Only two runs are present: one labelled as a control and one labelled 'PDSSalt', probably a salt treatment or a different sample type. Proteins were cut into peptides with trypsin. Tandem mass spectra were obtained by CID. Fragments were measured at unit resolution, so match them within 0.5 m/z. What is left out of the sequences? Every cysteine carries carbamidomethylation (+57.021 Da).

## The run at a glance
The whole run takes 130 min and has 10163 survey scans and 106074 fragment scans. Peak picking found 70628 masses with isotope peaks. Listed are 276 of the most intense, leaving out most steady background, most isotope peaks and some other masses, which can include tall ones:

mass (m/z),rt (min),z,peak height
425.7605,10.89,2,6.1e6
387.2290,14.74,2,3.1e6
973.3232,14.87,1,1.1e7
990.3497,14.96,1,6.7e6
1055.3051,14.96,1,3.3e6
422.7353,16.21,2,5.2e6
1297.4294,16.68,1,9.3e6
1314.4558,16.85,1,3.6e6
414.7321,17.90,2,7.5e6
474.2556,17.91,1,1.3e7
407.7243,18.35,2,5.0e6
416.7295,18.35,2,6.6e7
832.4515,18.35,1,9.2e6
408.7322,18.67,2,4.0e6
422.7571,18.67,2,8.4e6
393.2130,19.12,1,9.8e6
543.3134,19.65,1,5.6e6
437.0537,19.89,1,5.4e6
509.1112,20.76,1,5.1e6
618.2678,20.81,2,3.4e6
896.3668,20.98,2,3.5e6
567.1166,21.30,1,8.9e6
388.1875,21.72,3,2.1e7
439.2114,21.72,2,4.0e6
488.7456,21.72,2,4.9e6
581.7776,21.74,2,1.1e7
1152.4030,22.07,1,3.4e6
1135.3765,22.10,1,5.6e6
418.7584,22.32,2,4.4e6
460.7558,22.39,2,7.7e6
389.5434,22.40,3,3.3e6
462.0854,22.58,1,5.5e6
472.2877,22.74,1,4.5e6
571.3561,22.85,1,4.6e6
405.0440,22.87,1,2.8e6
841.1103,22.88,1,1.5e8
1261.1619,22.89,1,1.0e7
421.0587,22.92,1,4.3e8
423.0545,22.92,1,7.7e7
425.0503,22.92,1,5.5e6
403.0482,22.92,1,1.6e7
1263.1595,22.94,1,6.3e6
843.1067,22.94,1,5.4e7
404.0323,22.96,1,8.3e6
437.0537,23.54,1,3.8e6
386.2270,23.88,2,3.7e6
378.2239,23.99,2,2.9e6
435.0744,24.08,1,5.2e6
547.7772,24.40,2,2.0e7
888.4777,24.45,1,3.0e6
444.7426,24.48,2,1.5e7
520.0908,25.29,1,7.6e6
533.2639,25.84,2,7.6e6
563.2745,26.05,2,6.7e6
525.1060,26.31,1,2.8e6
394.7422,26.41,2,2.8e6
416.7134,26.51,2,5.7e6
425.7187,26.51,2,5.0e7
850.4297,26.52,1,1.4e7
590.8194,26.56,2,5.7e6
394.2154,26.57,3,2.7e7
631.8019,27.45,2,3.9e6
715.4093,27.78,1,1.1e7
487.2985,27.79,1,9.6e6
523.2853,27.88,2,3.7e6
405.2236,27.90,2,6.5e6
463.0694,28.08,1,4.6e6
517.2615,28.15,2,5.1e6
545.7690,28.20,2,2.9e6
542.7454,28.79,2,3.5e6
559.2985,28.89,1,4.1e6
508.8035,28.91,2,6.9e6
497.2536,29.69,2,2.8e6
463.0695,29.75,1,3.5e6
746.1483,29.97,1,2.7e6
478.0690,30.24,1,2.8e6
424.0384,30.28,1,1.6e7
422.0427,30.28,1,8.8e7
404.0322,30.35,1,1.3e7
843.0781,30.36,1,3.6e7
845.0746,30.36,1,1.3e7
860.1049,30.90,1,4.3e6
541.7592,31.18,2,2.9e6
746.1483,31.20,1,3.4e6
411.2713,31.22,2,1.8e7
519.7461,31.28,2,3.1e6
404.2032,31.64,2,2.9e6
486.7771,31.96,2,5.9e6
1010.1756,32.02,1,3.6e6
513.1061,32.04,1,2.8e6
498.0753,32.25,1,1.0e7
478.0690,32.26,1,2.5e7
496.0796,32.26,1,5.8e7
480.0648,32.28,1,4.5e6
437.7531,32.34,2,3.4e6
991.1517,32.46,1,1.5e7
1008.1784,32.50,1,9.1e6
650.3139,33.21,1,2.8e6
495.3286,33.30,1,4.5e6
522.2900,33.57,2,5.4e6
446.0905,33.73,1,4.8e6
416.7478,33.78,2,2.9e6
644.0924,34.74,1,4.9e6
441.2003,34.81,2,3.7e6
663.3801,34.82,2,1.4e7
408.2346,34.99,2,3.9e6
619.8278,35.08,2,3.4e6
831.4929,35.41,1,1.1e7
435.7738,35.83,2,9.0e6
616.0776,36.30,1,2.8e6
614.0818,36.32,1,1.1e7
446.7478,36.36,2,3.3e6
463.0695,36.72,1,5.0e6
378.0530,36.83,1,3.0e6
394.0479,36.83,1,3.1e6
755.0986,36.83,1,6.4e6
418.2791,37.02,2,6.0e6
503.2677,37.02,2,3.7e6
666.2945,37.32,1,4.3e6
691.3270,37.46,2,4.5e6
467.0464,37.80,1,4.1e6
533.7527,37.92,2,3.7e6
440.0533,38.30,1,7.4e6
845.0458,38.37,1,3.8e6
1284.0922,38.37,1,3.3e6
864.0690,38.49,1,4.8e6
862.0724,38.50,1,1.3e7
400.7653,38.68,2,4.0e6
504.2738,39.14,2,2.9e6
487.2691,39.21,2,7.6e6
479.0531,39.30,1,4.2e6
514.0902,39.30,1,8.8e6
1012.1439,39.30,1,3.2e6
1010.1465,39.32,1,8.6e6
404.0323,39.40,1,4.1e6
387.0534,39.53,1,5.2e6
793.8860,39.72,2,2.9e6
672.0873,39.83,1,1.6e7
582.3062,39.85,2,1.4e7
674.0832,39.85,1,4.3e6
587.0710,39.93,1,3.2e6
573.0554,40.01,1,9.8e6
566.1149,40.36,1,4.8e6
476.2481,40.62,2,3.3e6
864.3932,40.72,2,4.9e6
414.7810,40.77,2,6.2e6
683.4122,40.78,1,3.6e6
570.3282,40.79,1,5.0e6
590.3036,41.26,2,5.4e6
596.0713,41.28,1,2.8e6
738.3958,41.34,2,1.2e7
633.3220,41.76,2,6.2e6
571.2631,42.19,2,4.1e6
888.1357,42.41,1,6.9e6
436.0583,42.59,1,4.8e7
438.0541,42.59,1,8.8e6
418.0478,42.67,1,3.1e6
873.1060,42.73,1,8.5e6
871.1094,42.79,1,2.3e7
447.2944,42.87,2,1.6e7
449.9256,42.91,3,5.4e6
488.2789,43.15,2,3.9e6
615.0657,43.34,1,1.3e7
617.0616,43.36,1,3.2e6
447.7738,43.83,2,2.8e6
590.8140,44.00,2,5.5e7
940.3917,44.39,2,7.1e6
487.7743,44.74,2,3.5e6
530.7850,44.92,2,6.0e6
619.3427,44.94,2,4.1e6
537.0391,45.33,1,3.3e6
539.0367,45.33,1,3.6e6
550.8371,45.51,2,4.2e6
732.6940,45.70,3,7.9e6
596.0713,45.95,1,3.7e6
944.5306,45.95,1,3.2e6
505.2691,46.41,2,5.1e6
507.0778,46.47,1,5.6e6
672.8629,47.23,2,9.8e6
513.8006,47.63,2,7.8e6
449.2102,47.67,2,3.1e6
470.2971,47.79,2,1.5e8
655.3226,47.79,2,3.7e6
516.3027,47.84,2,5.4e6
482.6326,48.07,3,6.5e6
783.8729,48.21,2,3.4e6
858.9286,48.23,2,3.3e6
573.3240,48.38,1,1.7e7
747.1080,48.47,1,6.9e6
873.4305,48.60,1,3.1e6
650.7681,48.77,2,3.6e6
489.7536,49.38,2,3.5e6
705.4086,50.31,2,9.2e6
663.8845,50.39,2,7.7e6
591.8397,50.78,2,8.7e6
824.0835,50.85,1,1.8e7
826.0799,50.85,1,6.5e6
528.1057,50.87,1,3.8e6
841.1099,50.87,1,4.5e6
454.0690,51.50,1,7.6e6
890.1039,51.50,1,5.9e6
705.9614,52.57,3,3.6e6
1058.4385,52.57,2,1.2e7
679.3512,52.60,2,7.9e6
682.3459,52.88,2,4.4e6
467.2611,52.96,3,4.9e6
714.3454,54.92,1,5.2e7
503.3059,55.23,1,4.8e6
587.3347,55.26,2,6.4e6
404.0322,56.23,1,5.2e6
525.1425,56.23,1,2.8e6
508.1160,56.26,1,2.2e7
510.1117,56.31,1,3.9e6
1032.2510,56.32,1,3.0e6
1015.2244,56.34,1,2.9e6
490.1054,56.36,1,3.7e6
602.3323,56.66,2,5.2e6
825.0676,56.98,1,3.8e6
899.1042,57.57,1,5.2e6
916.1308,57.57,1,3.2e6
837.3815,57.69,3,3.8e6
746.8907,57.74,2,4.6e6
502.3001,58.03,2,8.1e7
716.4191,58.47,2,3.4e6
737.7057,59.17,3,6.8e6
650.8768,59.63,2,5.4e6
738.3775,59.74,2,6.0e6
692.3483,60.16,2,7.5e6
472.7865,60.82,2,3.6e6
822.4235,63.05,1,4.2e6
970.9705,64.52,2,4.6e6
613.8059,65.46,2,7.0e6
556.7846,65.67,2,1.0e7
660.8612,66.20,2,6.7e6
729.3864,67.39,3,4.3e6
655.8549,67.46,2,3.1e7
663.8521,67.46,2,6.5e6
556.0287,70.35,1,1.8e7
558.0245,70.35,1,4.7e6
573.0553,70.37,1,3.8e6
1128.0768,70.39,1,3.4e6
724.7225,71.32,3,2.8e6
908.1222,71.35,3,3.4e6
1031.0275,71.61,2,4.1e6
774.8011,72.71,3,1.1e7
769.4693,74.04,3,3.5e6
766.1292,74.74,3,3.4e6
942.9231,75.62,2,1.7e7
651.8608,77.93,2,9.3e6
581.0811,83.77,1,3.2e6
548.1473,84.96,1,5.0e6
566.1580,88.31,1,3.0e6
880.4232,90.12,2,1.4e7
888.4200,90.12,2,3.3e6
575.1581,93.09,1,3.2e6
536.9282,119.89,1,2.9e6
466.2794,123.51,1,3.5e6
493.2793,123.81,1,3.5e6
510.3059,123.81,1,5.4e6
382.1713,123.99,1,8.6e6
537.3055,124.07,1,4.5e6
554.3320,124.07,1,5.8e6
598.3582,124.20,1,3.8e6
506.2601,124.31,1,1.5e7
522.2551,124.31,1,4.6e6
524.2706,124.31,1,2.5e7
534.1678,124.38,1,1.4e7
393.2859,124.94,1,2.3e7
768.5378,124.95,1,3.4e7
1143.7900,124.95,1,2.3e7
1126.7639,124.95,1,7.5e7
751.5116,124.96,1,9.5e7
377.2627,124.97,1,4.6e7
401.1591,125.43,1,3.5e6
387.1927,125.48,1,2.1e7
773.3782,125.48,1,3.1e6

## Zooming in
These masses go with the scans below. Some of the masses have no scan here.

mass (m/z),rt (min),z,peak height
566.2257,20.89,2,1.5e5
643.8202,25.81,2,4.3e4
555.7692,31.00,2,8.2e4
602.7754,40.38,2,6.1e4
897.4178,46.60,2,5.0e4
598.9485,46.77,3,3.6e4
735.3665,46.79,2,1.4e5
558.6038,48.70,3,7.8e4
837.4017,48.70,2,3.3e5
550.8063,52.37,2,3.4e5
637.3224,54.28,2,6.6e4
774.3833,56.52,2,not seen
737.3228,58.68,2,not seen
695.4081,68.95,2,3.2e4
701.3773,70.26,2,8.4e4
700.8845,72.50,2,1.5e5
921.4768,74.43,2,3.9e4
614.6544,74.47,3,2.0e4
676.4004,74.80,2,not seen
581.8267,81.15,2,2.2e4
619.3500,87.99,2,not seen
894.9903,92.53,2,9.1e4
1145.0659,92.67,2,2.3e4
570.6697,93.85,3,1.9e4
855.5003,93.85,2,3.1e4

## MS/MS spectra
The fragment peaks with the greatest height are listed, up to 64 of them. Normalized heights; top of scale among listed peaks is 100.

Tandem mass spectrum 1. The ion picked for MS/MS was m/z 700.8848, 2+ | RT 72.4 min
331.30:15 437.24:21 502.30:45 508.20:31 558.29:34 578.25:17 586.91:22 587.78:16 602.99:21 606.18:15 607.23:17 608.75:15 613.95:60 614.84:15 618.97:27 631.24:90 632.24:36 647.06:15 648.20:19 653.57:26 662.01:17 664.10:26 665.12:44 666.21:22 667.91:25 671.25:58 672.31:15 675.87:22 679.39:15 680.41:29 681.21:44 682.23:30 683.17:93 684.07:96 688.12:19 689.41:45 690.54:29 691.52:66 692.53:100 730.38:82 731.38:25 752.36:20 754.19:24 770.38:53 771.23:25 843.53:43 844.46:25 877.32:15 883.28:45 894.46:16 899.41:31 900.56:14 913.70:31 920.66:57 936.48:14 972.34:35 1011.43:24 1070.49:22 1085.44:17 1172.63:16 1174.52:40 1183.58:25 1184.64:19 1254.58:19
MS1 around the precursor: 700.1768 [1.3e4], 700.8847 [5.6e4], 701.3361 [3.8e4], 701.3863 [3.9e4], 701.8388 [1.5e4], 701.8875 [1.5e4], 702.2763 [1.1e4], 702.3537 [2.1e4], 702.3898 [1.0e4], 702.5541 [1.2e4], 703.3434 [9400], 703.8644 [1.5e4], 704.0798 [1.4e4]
What each peak is:
331.30  y3
502.30  y5
631.24  y6
730.38  y7
843.53  y8
972.34  y9
1085.44  y10
1172.63  y11
586.91  y11^2
558.29  b5
671.25  b6
770.38  b7
899.41  b8
1070.49  b10
1183.58  b11
1254.58  b12
752.36  b7-H2O
691.52  prec-H2O^2
632.24  y6+i
672.31  b6+i
731.38  y7+i
771.23  b7+i
844.46  y8+i
900.56  b8+i
1184.64  b11+i
Candidate sequences:
1) DLSLELVENGLAK: 0.99

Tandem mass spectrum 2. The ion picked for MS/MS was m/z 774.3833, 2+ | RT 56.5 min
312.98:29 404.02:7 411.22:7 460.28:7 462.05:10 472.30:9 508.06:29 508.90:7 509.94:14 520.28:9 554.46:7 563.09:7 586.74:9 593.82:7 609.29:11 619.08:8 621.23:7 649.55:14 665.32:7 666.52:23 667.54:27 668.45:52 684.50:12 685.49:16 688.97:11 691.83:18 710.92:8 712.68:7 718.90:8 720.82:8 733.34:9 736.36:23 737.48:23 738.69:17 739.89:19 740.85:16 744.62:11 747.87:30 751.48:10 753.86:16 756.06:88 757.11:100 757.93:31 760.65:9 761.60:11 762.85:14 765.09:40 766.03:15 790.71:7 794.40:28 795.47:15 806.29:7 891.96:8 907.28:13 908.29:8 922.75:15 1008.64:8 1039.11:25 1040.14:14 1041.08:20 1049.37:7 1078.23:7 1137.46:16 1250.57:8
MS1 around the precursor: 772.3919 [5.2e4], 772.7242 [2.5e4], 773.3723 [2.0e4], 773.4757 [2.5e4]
What each peak is:
1137.46  y10
1250.57  y11
411.22  b4
668.45  b6
Candidate sequences:
1) SPLLEQDMLTDASK: 0.45

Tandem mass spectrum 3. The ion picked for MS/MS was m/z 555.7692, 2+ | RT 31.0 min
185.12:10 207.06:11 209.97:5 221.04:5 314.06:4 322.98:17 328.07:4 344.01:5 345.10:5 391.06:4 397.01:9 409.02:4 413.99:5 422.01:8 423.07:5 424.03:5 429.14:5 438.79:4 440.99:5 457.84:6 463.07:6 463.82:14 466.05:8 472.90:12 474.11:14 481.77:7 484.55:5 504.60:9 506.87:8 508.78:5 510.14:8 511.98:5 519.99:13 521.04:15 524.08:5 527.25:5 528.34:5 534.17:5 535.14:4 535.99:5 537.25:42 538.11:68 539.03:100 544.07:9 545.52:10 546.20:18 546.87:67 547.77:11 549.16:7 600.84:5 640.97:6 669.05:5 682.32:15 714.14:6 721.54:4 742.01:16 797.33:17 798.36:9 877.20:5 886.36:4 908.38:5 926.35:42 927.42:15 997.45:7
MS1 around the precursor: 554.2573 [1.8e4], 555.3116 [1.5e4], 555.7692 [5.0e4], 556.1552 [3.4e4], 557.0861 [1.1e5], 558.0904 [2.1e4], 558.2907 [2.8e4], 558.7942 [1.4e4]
What each peak is:
510.14  y4
682.32  y6
797.33  y7
926.35  y8
463.82  y8^2
997.45  y9
185.12  b2
314.06  b3
429.14  b4
908.38  y8-H2O
546.87  prec-H2O^2
798.36  y7+i
927.42  y8+i
Candidate sequences:
1) LAEDGDIYSK: 0.99

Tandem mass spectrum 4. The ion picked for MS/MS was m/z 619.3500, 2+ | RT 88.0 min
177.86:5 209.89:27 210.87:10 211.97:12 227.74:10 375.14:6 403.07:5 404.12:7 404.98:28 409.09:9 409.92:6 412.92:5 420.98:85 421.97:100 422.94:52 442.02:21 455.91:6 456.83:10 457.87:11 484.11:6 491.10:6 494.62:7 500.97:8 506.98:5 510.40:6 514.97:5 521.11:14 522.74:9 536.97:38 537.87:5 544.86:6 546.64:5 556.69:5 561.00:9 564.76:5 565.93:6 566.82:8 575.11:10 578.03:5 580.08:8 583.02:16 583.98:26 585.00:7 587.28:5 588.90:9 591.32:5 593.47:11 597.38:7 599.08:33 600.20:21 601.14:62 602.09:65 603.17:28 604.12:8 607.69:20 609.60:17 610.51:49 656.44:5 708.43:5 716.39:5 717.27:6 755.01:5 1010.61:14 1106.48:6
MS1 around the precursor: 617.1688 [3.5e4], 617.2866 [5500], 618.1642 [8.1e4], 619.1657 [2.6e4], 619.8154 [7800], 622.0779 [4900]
What each peak is:
716.39  y6
1010.61  y8
1106.48  y9-H2O
209.89  b2-H2O
610.51  prec-H2O^2
Candidate sequences:
1) LNFFLDLISR: 0.45
2) LNFFLDLLSR: 0.45
Mass alone cannot separate the I and L versions.

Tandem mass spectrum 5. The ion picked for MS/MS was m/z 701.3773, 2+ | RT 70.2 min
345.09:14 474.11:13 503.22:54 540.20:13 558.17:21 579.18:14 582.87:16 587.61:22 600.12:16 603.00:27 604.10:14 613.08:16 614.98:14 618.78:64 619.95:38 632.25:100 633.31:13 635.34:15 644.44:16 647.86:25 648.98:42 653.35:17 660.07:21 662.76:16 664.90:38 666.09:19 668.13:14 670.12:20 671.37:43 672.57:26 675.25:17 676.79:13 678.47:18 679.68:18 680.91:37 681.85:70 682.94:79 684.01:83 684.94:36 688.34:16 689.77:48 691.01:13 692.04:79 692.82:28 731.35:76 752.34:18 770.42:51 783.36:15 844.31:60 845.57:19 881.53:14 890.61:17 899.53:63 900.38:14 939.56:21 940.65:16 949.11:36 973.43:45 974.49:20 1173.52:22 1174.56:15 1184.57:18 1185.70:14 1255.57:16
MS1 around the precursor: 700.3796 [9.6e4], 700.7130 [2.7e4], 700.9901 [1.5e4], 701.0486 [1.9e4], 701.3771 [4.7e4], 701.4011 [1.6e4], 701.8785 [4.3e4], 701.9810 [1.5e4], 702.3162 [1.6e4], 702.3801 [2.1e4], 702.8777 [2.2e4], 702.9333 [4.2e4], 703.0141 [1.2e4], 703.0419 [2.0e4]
Against scan 1, this peptide measures about 0.98 Da heavier. The peaks in common include that scan's b5, b6, b7 and b8.
What each peak is:
503.22  y5
632.25  y6
731.35  y7
844.31  y8
973.43  y9
1173.52  y11
558.17  b5
671.37  b6
770.42  b7
899.53  b8
1184.57  b11
1255.57  b12
540.20  b5-H2O
653.35  b6-H2O
752.34  b7-H2O
692.04  prec-H2O^2
633.31  y6+i
900.38  b8+i
974.49  y9+i
1174.56  y11+i
1185.70  b11+i
Candidate sequences:
1) DLSLELVEN[+0.9840]GLAK: 0.90

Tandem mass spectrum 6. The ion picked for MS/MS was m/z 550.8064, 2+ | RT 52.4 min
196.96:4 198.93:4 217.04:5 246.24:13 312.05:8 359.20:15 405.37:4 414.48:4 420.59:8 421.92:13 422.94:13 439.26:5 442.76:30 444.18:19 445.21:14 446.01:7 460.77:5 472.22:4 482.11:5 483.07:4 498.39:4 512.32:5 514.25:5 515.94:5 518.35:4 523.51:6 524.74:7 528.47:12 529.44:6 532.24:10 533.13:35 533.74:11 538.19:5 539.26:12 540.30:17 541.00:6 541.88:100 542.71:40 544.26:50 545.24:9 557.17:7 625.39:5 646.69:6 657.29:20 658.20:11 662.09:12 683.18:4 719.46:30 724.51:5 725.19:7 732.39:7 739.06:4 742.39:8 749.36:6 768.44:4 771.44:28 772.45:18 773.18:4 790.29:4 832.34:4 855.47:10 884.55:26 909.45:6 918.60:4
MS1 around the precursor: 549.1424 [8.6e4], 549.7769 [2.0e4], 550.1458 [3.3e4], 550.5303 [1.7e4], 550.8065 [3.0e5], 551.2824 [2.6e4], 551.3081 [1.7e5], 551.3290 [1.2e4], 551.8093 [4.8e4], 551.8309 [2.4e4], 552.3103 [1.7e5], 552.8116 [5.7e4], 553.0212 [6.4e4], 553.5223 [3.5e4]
What each peak is:
246.24  y2
359.20  y3
544.26  y5
657.29  y6
771.44  y7
884.55  y8
442.76  y8^2
217.04  b2
444.18  b4
742.39  b7
855.47  b8
312.05  b3-H2O
539.26  b5-H2O
540.30  b5-NH3
909.45  b9-NH3
541.88  prec-H2O^2
545.24  y5+i
658.20  y6+i
772.45  y7+i
Candidate sequences:
1) DTLNINALAR: 0.99

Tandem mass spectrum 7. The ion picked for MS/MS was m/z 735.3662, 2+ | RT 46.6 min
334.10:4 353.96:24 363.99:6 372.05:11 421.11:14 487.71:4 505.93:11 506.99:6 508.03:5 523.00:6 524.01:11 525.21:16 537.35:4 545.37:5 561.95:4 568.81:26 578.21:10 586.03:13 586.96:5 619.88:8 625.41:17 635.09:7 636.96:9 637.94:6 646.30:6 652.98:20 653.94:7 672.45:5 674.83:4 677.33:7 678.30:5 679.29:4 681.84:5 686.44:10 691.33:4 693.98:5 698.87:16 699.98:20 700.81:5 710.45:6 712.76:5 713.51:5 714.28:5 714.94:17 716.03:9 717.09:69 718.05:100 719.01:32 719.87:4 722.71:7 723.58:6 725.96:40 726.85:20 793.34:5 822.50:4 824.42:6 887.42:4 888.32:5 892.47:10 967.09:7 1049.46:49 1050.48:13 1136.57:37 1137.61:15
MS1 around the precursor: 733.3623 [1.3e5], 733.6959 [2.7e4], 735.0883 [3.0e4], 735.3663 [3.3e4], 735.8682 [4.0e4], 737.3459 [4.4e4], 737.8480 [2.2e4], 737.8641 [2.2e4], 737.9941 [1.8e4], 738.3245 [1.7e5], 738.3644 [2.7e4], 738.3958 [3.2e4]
What each peak is:
578.21  y5
677.33  y6
824.42  y7
1049.46  y9
525.21  y9^2
1136.57  y10
568.81  y10^2
625.41  y11^2
334.10  b3
421.11  b4
646.30  b6
793.34  b7
892.47  b8
725.96  prec-H2O^2
1050.48  y9+i
1137.61  y10+i
Candidate sequences:
1) GYISPQFVTNSEK: 0.99

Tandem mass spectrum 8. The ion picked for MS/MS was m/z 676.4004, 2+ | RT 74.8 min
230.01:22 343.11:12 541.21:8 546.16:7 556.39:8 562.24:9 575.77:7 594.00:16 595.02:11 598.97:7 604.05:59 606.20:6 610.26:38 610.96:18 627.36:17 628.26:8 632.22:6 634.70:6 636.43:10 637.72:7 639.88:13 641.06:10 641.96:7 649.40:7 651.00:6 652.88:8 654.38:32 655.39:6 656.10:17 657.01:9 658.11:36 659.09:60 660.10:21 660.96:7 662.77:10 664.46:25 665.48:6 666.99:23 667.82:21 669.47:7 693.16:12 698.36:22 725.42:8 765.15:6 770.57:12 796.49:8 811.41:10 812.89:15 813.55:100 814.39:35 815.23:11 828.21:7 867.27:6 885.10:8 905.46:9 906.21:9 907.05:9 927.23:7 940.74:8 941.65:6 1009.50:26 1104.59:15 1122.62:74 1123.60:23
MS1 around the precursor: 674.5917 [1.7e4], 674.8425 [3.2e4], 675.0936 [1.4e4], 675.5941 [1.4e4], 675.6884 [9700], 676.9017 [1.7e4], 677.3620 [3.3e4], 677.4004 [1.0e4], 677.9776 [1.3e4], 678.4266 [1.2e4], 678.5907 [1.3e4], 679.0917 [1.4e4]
What each peak is:
230.01  y2
343.11  y3
556.39  y6
627.36  y7
698.36  y8
811.41  y9
541.21  b6
654.38  b7
725.42  b8
796.49  b9
1009.50  b12
1122.62  b13
610.26  y7-NH3
636.43  b7-H2O
1104.59  b13-H2O
628.26  y7+i
655.39  b7+i
1123.60  b13+i
Candidate sequences:
1) LLGGVTIAAGGVLPN: 0.90

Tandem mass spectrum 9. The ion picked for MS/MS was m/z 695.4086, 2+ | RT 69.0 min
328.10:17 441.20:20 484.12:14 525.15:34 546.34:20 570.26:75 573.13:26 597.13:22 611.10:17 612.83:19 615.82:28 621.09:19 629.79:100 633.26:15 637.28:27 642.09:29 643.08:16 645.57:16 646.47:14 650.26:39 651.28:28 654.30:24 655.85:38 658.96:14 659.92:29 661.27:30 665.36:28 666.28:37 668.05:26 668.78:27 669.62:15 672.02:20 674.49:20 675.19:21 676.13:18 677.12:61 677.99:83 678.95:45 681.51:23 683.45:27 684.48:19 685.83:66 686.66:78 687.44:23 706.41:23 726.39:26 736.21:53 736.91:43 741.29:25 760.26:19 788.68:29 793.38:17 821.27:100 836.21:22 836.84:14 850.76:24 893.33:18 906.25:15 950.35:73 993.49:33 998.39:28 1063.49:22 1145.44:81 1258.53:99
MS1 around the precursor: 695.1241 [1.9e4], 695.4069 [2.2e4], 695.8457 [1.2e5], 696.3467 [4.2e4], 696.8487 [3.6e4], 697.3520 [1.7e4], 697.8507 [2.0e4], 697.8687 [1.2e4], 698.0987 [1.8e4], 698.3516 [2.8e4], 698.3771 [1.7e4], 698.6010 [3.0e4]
What each peak is:
706.41  y7
793.38  y8
993.49  y10
741.29  b8
686.66  prec-H2O^2
Candidate sequences:
1) ILAVSLSGFGLQGK: 0.90

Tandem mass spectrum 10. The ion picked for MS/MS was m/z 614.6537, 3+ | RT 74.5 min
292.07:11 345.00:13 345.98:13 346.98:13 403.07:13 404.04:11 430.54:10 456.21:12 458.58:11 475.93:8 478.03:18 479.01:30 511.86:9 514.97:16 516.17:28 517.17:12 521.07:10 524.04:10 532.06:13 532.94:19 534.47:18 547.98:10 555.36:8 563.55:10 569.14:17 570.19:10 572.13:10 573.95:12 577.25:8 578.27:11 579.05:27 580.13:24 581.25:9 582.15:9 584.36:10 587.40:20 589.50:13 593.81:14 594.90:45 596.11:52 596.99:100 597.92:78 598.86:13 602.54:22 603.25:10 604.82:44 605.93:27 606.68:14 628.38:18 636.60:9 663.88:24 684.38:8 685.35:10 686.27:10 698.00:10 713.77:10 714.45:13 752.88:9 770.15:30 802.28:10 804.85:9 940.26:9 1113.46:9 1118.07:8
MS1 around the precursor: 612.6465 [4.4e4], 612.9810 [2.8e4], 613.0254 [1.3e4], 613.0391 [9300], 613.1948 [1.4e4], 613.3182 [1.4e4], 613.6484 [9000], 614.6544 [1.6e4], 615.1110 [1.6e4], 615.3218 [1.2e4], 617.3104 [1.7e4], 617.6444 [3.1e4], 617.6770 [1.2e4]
What each peak is:
516.17  y4
587.40  y5
686.27  y6
521.07  y10^2
577.25  y11^2
685.35  y13^2
802.28  b7
579.05  b11^2
628.38  b12^2
663.88  b13^2
770.15  b15^2
517.17  y4+i
Candidate sequences:
1) VEDESELPSVAVAVLER: 0.90

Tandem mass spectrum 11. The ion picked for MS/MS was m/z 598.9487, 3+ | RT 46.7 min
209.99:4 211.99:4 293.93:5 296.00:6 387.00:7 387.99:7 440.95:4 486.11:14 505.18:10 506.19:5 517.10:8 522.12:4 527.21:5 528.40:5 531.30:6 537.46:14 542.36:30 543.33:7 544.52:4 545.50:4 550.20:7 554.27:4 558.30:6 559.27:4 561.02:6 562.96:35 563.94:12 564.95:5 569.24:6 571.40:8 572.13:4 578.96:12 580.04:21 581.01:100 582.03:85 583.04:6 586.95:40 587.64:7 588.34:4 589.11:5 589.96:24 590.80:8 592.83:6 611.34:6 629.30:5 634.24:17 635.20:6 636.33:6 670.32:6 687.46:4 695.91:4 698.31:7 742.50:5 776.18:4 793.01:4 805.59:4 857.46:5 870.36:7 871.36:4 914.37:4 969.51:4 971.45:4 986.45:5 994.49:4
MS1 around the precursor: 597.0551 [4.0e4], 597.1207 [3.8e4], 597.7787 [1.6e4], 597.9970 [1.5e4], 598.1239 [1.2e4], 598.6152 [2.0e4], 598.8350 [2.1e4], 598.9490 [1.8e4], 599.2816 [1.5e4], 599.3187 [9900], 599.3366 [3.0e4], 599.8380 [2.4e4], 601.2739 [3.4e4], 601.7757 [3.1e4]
What each peak is:
505.18  y4
634.24  y5
554.27  y9^2
558.30  b6
914.37  b9
581.01  b11^2
635.20  y5+i
Candidate sequences:
1) AATAENEVQFVETNDR via the M+1 peak: 0.60

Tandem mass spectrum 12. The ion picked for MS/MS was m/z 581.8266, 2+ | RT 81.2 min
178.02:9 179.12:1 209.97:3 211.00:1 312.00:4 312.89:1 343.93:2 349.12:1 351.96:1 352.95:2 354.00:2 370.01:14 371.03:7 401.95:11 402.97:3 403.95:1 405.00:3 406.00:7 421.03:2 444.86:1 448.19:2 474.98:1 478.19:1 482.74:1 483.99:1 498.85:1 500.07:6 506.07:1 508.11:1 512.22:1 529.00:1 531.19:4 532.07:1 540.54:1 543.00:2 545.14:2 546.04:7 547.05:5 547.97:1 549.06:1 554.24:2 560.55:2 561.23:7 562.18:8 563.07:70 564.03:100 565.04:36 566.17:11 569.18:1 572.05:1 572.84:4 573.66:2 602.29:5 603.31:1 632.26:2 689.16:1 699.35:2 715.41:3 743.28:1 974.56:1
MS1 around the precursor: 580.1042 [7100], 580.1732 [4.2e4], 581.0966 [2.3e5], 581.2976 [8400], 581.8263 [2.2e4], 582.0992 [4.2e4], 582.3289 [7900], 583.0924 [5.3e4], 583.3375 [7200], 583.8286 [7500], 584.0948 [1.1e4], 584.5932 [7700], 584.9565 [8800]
What each peak is:
531.19  y6
602.29  y7
715.41  y8
448.19  b4
561.23  b5
572.84  prec-H2O^2
532.07  y6+i
603.31  y7+i
Candidate sequences:
1) NYAVLAGTLAGL: 0.70

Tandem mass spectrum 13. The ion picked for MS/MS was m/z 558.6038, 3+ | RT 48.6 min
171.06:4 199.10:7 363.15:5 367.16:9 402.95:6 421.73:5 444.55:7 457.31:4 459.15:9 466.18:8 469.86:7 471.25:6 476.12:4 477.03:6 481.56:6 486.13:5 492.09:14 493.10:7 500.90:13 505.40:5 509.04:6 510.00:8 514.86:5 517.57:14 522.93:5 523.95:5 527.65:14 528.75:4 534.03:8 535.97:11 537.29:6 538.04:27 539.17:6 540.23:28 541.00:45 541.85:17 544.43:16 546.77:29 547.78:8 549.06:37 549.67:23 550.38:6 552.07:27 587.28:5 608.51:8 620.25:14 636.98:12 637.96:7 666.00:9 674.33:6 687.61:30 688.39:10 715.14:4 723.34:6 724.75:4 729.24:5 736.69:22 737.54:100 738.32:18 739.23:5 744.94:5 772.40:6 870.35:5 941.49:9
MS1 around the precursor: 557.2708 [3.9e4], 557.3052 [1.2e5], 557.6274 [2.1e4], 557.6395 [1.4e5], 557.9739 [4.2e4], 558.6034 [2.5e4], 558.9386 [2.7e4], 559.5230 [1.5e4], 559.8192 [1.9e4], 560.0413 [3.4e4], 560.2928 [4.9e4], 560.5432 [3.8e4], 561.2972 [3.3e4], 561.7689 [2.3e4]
What each peak is:
363.15  y3
492.09  y4
620.25  y5
367.16  y6^2
402.95  y7^2
500.90  y9^2
544.43  y10^2
608.51  y11^2
666.00  y12^2
459.15  b4
587.28  b5
674.33  b6
870.35  b8
941.49  b9
471.25  b9^2
527.65  b10^2
Candidate sequences:
1) DDLDQSPVALQESTR: 0.90

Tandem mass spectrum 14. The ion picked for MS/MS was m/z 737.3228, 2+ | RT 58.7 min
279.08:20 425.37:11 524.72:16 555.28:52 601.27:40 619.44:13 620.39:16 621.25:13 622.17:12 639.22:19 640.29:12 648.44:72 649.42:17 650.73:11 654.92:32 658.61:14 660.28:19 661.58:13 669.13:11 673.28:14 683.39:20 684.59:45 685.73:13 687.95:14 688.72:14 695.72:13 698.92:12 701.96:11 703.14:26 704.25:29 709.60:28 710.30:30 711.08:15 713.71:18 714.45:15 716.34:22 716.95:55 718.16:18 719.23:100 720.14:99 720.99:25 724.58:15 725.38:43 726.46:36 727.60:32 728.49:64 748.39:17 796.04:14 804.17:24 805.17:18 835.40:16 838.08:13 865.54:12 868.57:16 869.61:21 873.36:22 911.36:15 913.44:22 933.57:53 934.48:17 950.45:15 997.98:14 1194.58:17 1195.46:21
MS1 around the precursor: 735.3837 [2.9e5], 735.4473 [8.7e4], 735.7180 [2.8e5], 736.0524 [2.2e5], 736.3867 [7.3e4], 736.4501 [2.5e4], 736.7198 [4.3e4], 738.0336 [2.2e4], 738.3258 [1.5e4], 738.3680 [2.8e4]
What each peak is:
601.27  y6
748.39  y7
835.40  y8
950.45  y9
639.22  b6
873.36  b8
1194.58  y11-H2O
728.49  prec-H2O^2
Candidate sequences:
1) GFGDFDSFGGTPNR: 0.90

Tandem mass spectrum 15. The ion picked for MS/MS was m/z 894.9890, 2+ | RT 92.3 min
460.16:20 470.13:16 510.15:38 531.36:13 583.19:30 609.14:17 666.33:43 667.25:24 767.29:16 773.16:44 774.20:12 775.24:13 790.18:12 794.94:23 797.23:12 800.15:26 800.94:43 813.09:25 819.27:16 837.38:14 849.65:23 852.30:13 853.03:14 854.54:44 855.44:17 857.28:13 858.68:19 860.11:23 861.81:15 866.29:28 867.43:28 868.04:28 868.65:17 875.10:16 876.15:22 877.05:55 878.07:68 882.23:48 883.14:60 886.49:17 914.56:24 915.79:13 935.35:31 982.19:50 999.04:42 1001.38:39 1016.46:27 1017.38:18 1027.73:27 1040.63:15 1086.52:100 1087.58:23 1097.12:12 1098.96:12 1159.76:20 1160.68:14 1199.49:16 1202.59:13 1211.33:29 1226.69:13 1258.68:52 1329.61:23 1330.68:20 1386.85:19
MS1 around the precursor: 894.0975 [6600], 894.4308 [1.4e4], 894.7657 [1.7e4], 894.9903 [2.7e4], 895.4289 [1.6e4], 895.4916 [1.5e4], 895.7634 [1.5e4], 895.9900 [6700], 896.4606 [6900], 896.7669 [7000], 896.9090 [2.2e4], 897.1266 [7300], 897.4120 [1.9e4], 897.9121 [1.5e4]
What each peak is:
460.16  y5
531.36  y6
773.16  y8
1199.49  y12
790.18  b7
1016.46  b9
1258.68  b11
1329.61  b12
1386.85  b13
774.20  y8+i
1017.38  b9+i
1330.68  b12+i
Candidate sequences:
1) LEYLAAELLELAGNAAK: 0.50
2) LEYLAAEILELAGNAAK: 0.50
Mass alone cannot separate the I and L versions.

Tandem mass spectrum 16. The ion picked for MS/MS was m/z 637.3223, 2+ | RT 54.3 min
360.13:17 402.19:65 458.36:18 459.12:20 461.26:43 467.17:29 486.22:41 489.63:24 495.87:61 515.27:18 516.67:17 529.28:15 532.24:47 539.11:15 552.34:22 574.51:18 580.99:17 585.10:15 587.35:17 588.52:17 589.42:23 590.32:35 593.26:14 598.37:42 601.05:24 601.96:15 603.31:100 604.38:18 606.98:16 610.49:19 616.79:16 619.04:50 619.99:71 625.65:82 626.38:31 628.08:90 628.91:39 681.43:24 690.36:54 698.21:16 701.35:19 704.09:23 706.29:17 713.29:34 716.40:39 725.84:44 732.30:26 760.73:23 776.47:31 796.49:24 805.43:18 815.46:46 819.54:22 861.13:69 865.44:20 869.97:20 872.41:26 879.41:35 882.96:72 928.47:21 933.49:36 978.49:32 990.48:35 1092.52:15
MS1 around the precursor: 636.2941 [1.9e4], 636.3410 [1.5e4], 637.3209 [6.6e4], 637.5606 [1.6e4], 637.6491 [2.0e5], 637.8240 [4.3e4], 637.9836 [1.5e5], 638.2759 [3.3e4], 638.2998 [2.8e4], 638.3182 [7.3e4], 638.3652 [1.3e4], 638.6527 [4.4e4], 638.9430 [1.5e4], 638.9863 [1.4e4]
What each peak is:
402.19  y4
515.27  y5
701.35  y7
815.46  y8
928.47  y9
529.28  y10^2
459.12  b4
872.41  b8
628.08  prec-H2O^2
Candidate sequences:
1) TDELNDALGGLR: 0.90

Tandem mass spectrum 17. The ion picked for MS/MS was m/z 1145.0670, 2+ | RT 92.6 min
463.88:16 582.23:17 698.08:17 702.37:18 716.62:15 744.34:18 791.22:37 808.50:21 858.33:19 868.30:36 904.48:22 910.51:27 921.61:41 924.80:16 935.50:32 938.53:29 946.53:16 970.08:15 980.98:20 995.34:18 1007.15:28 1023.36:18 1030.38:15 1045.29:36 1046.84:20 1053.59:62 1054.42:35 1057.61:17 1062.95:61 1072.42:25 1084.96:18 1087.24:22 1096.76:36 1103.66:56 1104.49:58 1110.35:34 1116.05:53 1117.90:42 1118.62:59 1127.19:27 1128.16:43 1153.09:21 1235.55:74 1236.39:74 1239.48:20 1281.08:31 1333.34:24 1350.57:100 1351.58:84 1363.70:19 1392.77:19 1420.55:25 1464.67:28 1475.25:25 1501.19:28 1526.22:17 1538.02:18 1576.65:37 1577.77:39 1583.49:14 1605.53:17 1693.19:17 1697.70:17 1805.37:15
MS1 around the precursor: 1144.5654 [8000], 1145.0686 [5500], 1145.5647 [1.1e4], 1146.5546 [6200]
What each peak is: -
Candidate sequences: no peptide assigned

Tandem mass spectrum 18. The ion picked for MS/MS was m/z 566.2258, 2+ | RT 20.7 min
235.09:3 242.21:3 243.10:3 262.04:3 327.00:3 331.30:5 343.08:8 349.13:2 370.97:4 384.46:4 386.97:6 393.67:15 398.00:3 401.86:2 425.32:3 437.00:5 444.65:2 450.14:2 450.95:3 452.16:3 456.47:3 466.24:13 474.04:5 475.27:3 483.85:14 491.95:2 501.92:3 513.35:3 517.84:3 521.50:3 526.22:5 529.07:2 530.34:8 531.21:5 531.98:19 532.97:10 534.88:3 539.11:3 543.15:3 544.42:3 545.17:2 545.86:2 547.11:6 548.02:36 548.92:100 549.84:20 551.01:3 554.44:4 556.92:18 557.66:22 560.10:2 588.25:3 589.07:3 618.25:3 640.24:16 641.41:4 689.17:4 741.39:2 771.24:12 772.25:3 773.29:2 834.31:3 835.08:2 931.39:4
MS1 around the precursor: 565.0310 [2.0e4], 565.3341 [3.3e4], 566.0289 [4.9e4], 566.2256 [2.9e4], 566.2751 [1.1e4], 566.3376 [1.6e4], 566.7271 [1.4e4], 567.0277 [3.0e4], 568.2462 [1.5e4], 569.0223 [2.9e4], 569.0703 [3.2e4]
What each peak is:
262.04  y2
425.32  y3
526.22  y4
640.24  y5
771.24  y6
931.39  y7
466.24  y7^2
343.08  b3-H2O
474.04  b4-H2O
689.17  b6-H2O
641.41  y5+i
772.25  y6+i
Candidate sequences:
1) EACMNTYDK: 0.99

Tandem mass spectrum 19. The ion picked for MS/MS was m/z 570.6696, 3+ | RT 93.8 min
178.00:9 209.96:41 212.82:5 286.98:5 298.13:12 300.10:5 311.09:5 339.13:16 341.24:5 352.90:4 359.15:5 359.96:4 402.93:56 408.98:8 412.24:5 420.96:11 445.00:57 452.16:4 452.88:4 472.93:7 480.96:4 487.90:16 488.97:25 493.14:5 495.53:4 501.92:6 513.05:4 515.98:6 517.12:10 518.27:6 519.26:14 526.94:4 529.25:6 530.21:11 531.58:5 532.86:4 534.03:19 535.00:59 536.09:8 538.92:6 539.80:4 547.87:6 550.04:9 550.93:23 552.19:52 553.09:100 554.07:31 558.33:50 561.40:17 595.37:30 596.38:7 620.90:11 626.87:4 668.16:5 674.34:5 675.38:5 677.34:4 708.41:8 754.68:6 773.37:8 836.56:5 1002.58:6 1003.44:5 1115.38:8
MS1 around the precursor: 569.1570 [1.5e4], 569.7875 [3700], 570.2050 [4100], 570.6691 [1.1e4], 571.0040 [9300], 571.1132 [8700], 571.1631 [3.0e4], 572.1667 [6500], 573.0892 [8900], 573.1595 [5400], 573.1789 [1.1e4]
What each peak is:
595.37  y5
298.13  y5^2
708.41  y6
836.56  y7
519.26  y9^2
620.90  y11^2
677.34  y12^2
674.34  b6
773.37  b7
1002.58  b9
501.92  b9^2
1115.38  b10
558.33  b10^2
339.13  b3-H2O
452.16  b4-H2O
596.38  y5+i
1003.44  b9+i
Candidate sequences:
1) ENILGFVTQLPPLLR: 0.90

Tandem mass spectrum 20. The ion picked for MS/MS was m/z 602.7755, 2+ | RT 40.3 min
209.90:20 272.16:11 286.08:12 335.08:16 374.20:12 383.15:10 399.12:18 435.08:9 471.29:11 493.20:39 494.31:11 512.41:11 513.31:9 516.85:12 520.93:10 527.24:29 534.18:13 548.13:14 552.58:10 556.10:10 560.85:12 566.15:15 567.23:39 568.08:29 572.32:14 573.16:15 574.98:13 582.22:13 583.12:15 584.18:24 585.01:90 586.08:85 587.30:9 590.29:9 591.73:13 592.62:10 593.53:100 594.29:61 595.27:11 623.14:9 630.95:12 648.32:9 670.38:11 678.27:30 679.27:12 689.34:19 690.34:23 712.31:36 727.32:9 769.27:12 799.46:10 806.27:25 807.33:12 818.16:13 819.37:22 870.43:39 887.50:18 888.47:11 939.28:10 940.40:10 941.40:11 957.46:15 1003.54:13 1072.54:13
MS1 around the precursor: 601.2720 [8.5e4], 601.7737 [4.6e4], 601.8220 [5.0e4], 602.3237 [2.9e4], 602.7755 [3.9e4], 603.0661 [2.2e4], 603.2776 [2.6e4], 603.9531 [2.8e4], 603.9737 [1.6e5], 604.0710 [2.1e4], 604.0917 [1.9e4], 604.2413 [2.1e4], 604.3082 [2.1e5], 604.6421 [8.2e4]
What each peak is:
335.08  y3
493.20  y5
678.27  y7
806.27  y8
286.08  b3
399.12  b4
527.24  b5
584.18  b6
712.31  b7
799.46  b8
870.43  b9
957.46  b10
1072.54  b11
567.23  b6-NH3
593.53  prec-H2O^2
494.31  y5+i
679.27  y7+i
807.33  y8+i
Candidate sequences:
1) DGLLQGQSASDN: 0.99

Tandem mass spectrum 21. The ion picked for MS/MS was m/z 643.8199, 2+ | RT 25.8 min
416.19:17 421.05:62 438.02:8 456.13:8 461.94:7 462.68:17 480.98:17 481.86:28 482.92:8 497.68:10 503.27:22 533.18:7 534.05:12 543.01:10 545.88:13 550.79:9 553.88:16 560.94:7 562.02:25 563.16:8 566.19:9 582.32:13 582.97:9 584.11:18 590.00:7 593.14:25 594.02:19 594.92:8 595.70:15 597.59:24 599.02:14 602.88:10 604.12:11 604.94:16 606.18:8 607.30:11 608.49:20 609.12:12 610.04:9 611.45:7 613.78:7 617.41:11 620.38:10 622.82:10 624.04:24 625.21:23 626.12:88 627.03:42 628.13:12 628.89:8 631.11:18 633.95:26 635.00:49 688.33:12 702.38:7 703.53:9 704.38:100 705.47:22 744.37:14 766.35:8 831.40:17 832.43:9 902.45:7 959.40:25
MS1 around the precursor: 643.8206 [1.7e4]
What each peak is:
416.19  y4
503.27  y5
744.37  y7
831.40  y8
902.45  y9
959.40  y10
456.13  b5
766.35  b8-H2O
635.00  prec-H2O^2
832.43  y8+i
Candidate sequences:
1) TPEGASLQSPSGR: 0.99

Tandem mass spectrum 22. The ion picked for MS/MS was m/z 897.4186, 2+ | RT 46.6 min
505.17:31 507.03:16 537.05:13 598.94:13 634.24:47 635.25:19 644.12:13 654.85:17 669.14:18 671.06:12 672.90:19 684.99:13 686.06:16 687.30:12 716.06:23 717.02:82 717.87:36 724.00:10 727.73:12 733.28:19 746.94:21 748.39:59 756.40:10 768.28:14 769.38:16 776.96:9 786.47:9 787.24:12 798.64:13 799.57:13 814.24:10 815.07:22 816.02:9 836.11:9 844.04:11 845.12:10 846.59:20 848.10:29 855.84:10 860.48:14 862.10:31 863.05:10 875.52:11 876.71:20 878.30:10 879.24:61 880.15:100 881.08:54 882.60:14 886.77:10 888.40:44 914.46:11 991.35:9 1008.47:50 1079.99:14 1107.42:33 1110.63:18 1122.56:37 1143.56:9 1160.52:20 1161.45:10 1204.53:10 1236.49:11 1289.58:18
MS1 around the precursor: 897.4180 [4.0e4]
What each peak is:
505.17  y4
634.24  y5
733.28  y6
1008.47  y8
1107.42  y9
1236.49  y10
862.10  y15^2
914.46  b9
1160.52  b11
1289.58  b12
669.14  b7-H2O
768.28  b8-H2O
888.40  prec-H2O^2
635.25  y5+i
1161.45  b11+i
Candidate sequences:
1) AATAENEVQFVETNDR: 0.99

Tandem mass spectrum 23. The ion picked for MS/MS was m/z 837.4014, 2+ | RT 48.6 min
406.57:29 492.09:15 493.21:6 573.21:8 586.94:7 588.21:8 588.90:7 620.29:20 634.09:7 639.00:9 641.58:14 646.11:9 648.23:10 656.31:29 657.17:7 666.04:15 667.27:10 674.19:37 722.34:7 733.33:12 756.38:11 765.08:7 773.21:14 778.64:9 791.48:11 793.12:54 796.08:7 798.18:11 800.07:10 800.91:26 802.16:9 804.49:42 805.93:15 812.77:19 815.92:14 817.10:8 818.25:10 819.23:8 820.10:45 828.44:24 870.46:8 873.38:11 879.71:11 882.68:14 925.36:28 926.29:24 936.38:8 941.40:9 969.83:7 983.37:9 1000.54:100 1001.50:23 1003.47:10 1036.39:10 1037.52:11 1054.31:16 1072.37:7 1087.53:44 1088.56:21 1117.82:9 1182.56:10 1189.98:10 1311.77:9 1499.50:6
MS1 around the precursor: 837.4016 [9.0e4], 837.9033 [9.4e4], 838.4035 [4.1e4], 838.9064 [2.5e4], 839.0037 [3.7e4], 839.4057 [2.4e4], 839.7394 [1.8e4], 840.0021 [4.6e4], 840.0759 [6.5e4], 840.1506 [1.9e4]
Same neutral mass as scan 13, at another charge and at about the same time. Recurring here: that scan's b6, b8, b9, y4, y5 and y12^2.
What each peak is:
492.09  y4
620.29  y5
733.33  y6
804.49  y7
1000.54  y9
1087.53  y10
666.04  y12^2
722.34  y13^2
674.19  b6
870.46  b8
941.40  b9
1182.56  b11
1499.50  b14
656.31  b6-H2O
1036.39  b10-H2O
1037.52  b10-NH3
828.44  prec-H2O^2
493.21  y4+i
1001.50  y9+i
1088.56  y10+i
Candidate sequences:
1) DDLDQSPVALQESTR: 0.99

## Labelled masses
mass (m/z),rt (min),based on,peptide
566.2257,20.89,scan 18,EACMNTYDK
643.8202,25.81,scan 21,TPEGASLQSPSGR
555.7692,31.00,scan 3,LAEDGDIYSK
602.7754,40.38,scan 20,DGLLQGQSASDN
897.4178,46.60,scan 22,AATAENEVQFVETNDR
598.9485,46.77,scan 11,AATAENEVQFVETNDR via the M+1 peak (uncertain)
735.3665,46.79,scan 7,GYISPQFVTNSEK
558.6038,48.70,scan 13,DDLDQSPVALQESTR
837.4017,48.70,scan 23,DDLDQSPVALQESTR
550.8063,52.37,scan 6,DTLNINALAR
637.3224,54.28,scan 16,TDELNDALGGLR
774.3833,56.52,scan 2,SPLLEQDMLTDASK (only a guess)
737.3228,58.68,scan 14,GFGDFDSFGGTPNR
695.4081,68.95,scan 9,ILAVSLSGFGLQGK
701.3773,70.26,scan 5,DLSLELVEN[+0.9840]GLAK
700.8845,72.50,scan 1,DLSLELVENGLAK
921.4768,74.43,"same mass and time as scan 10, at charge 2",VEDESELPSVAVAVLER
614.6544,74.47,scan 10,VEDESELPSVAVAVLER
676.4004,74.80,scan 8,LLGGVTIAAGGVLPN
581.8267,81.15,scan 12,NYAVLAGTLAGL (uncertain)
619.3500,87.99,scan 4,LNFFLDLISR (I or L uncertain)
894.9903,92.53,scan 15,LEYLAAELLELAGNAAK (I or L uncertain)
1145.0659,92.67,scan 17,unknown
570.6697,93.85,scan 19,ENILGFVTQLPPLLR
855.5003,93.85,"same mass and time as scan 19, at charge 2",ENILGFVTQLPPLLR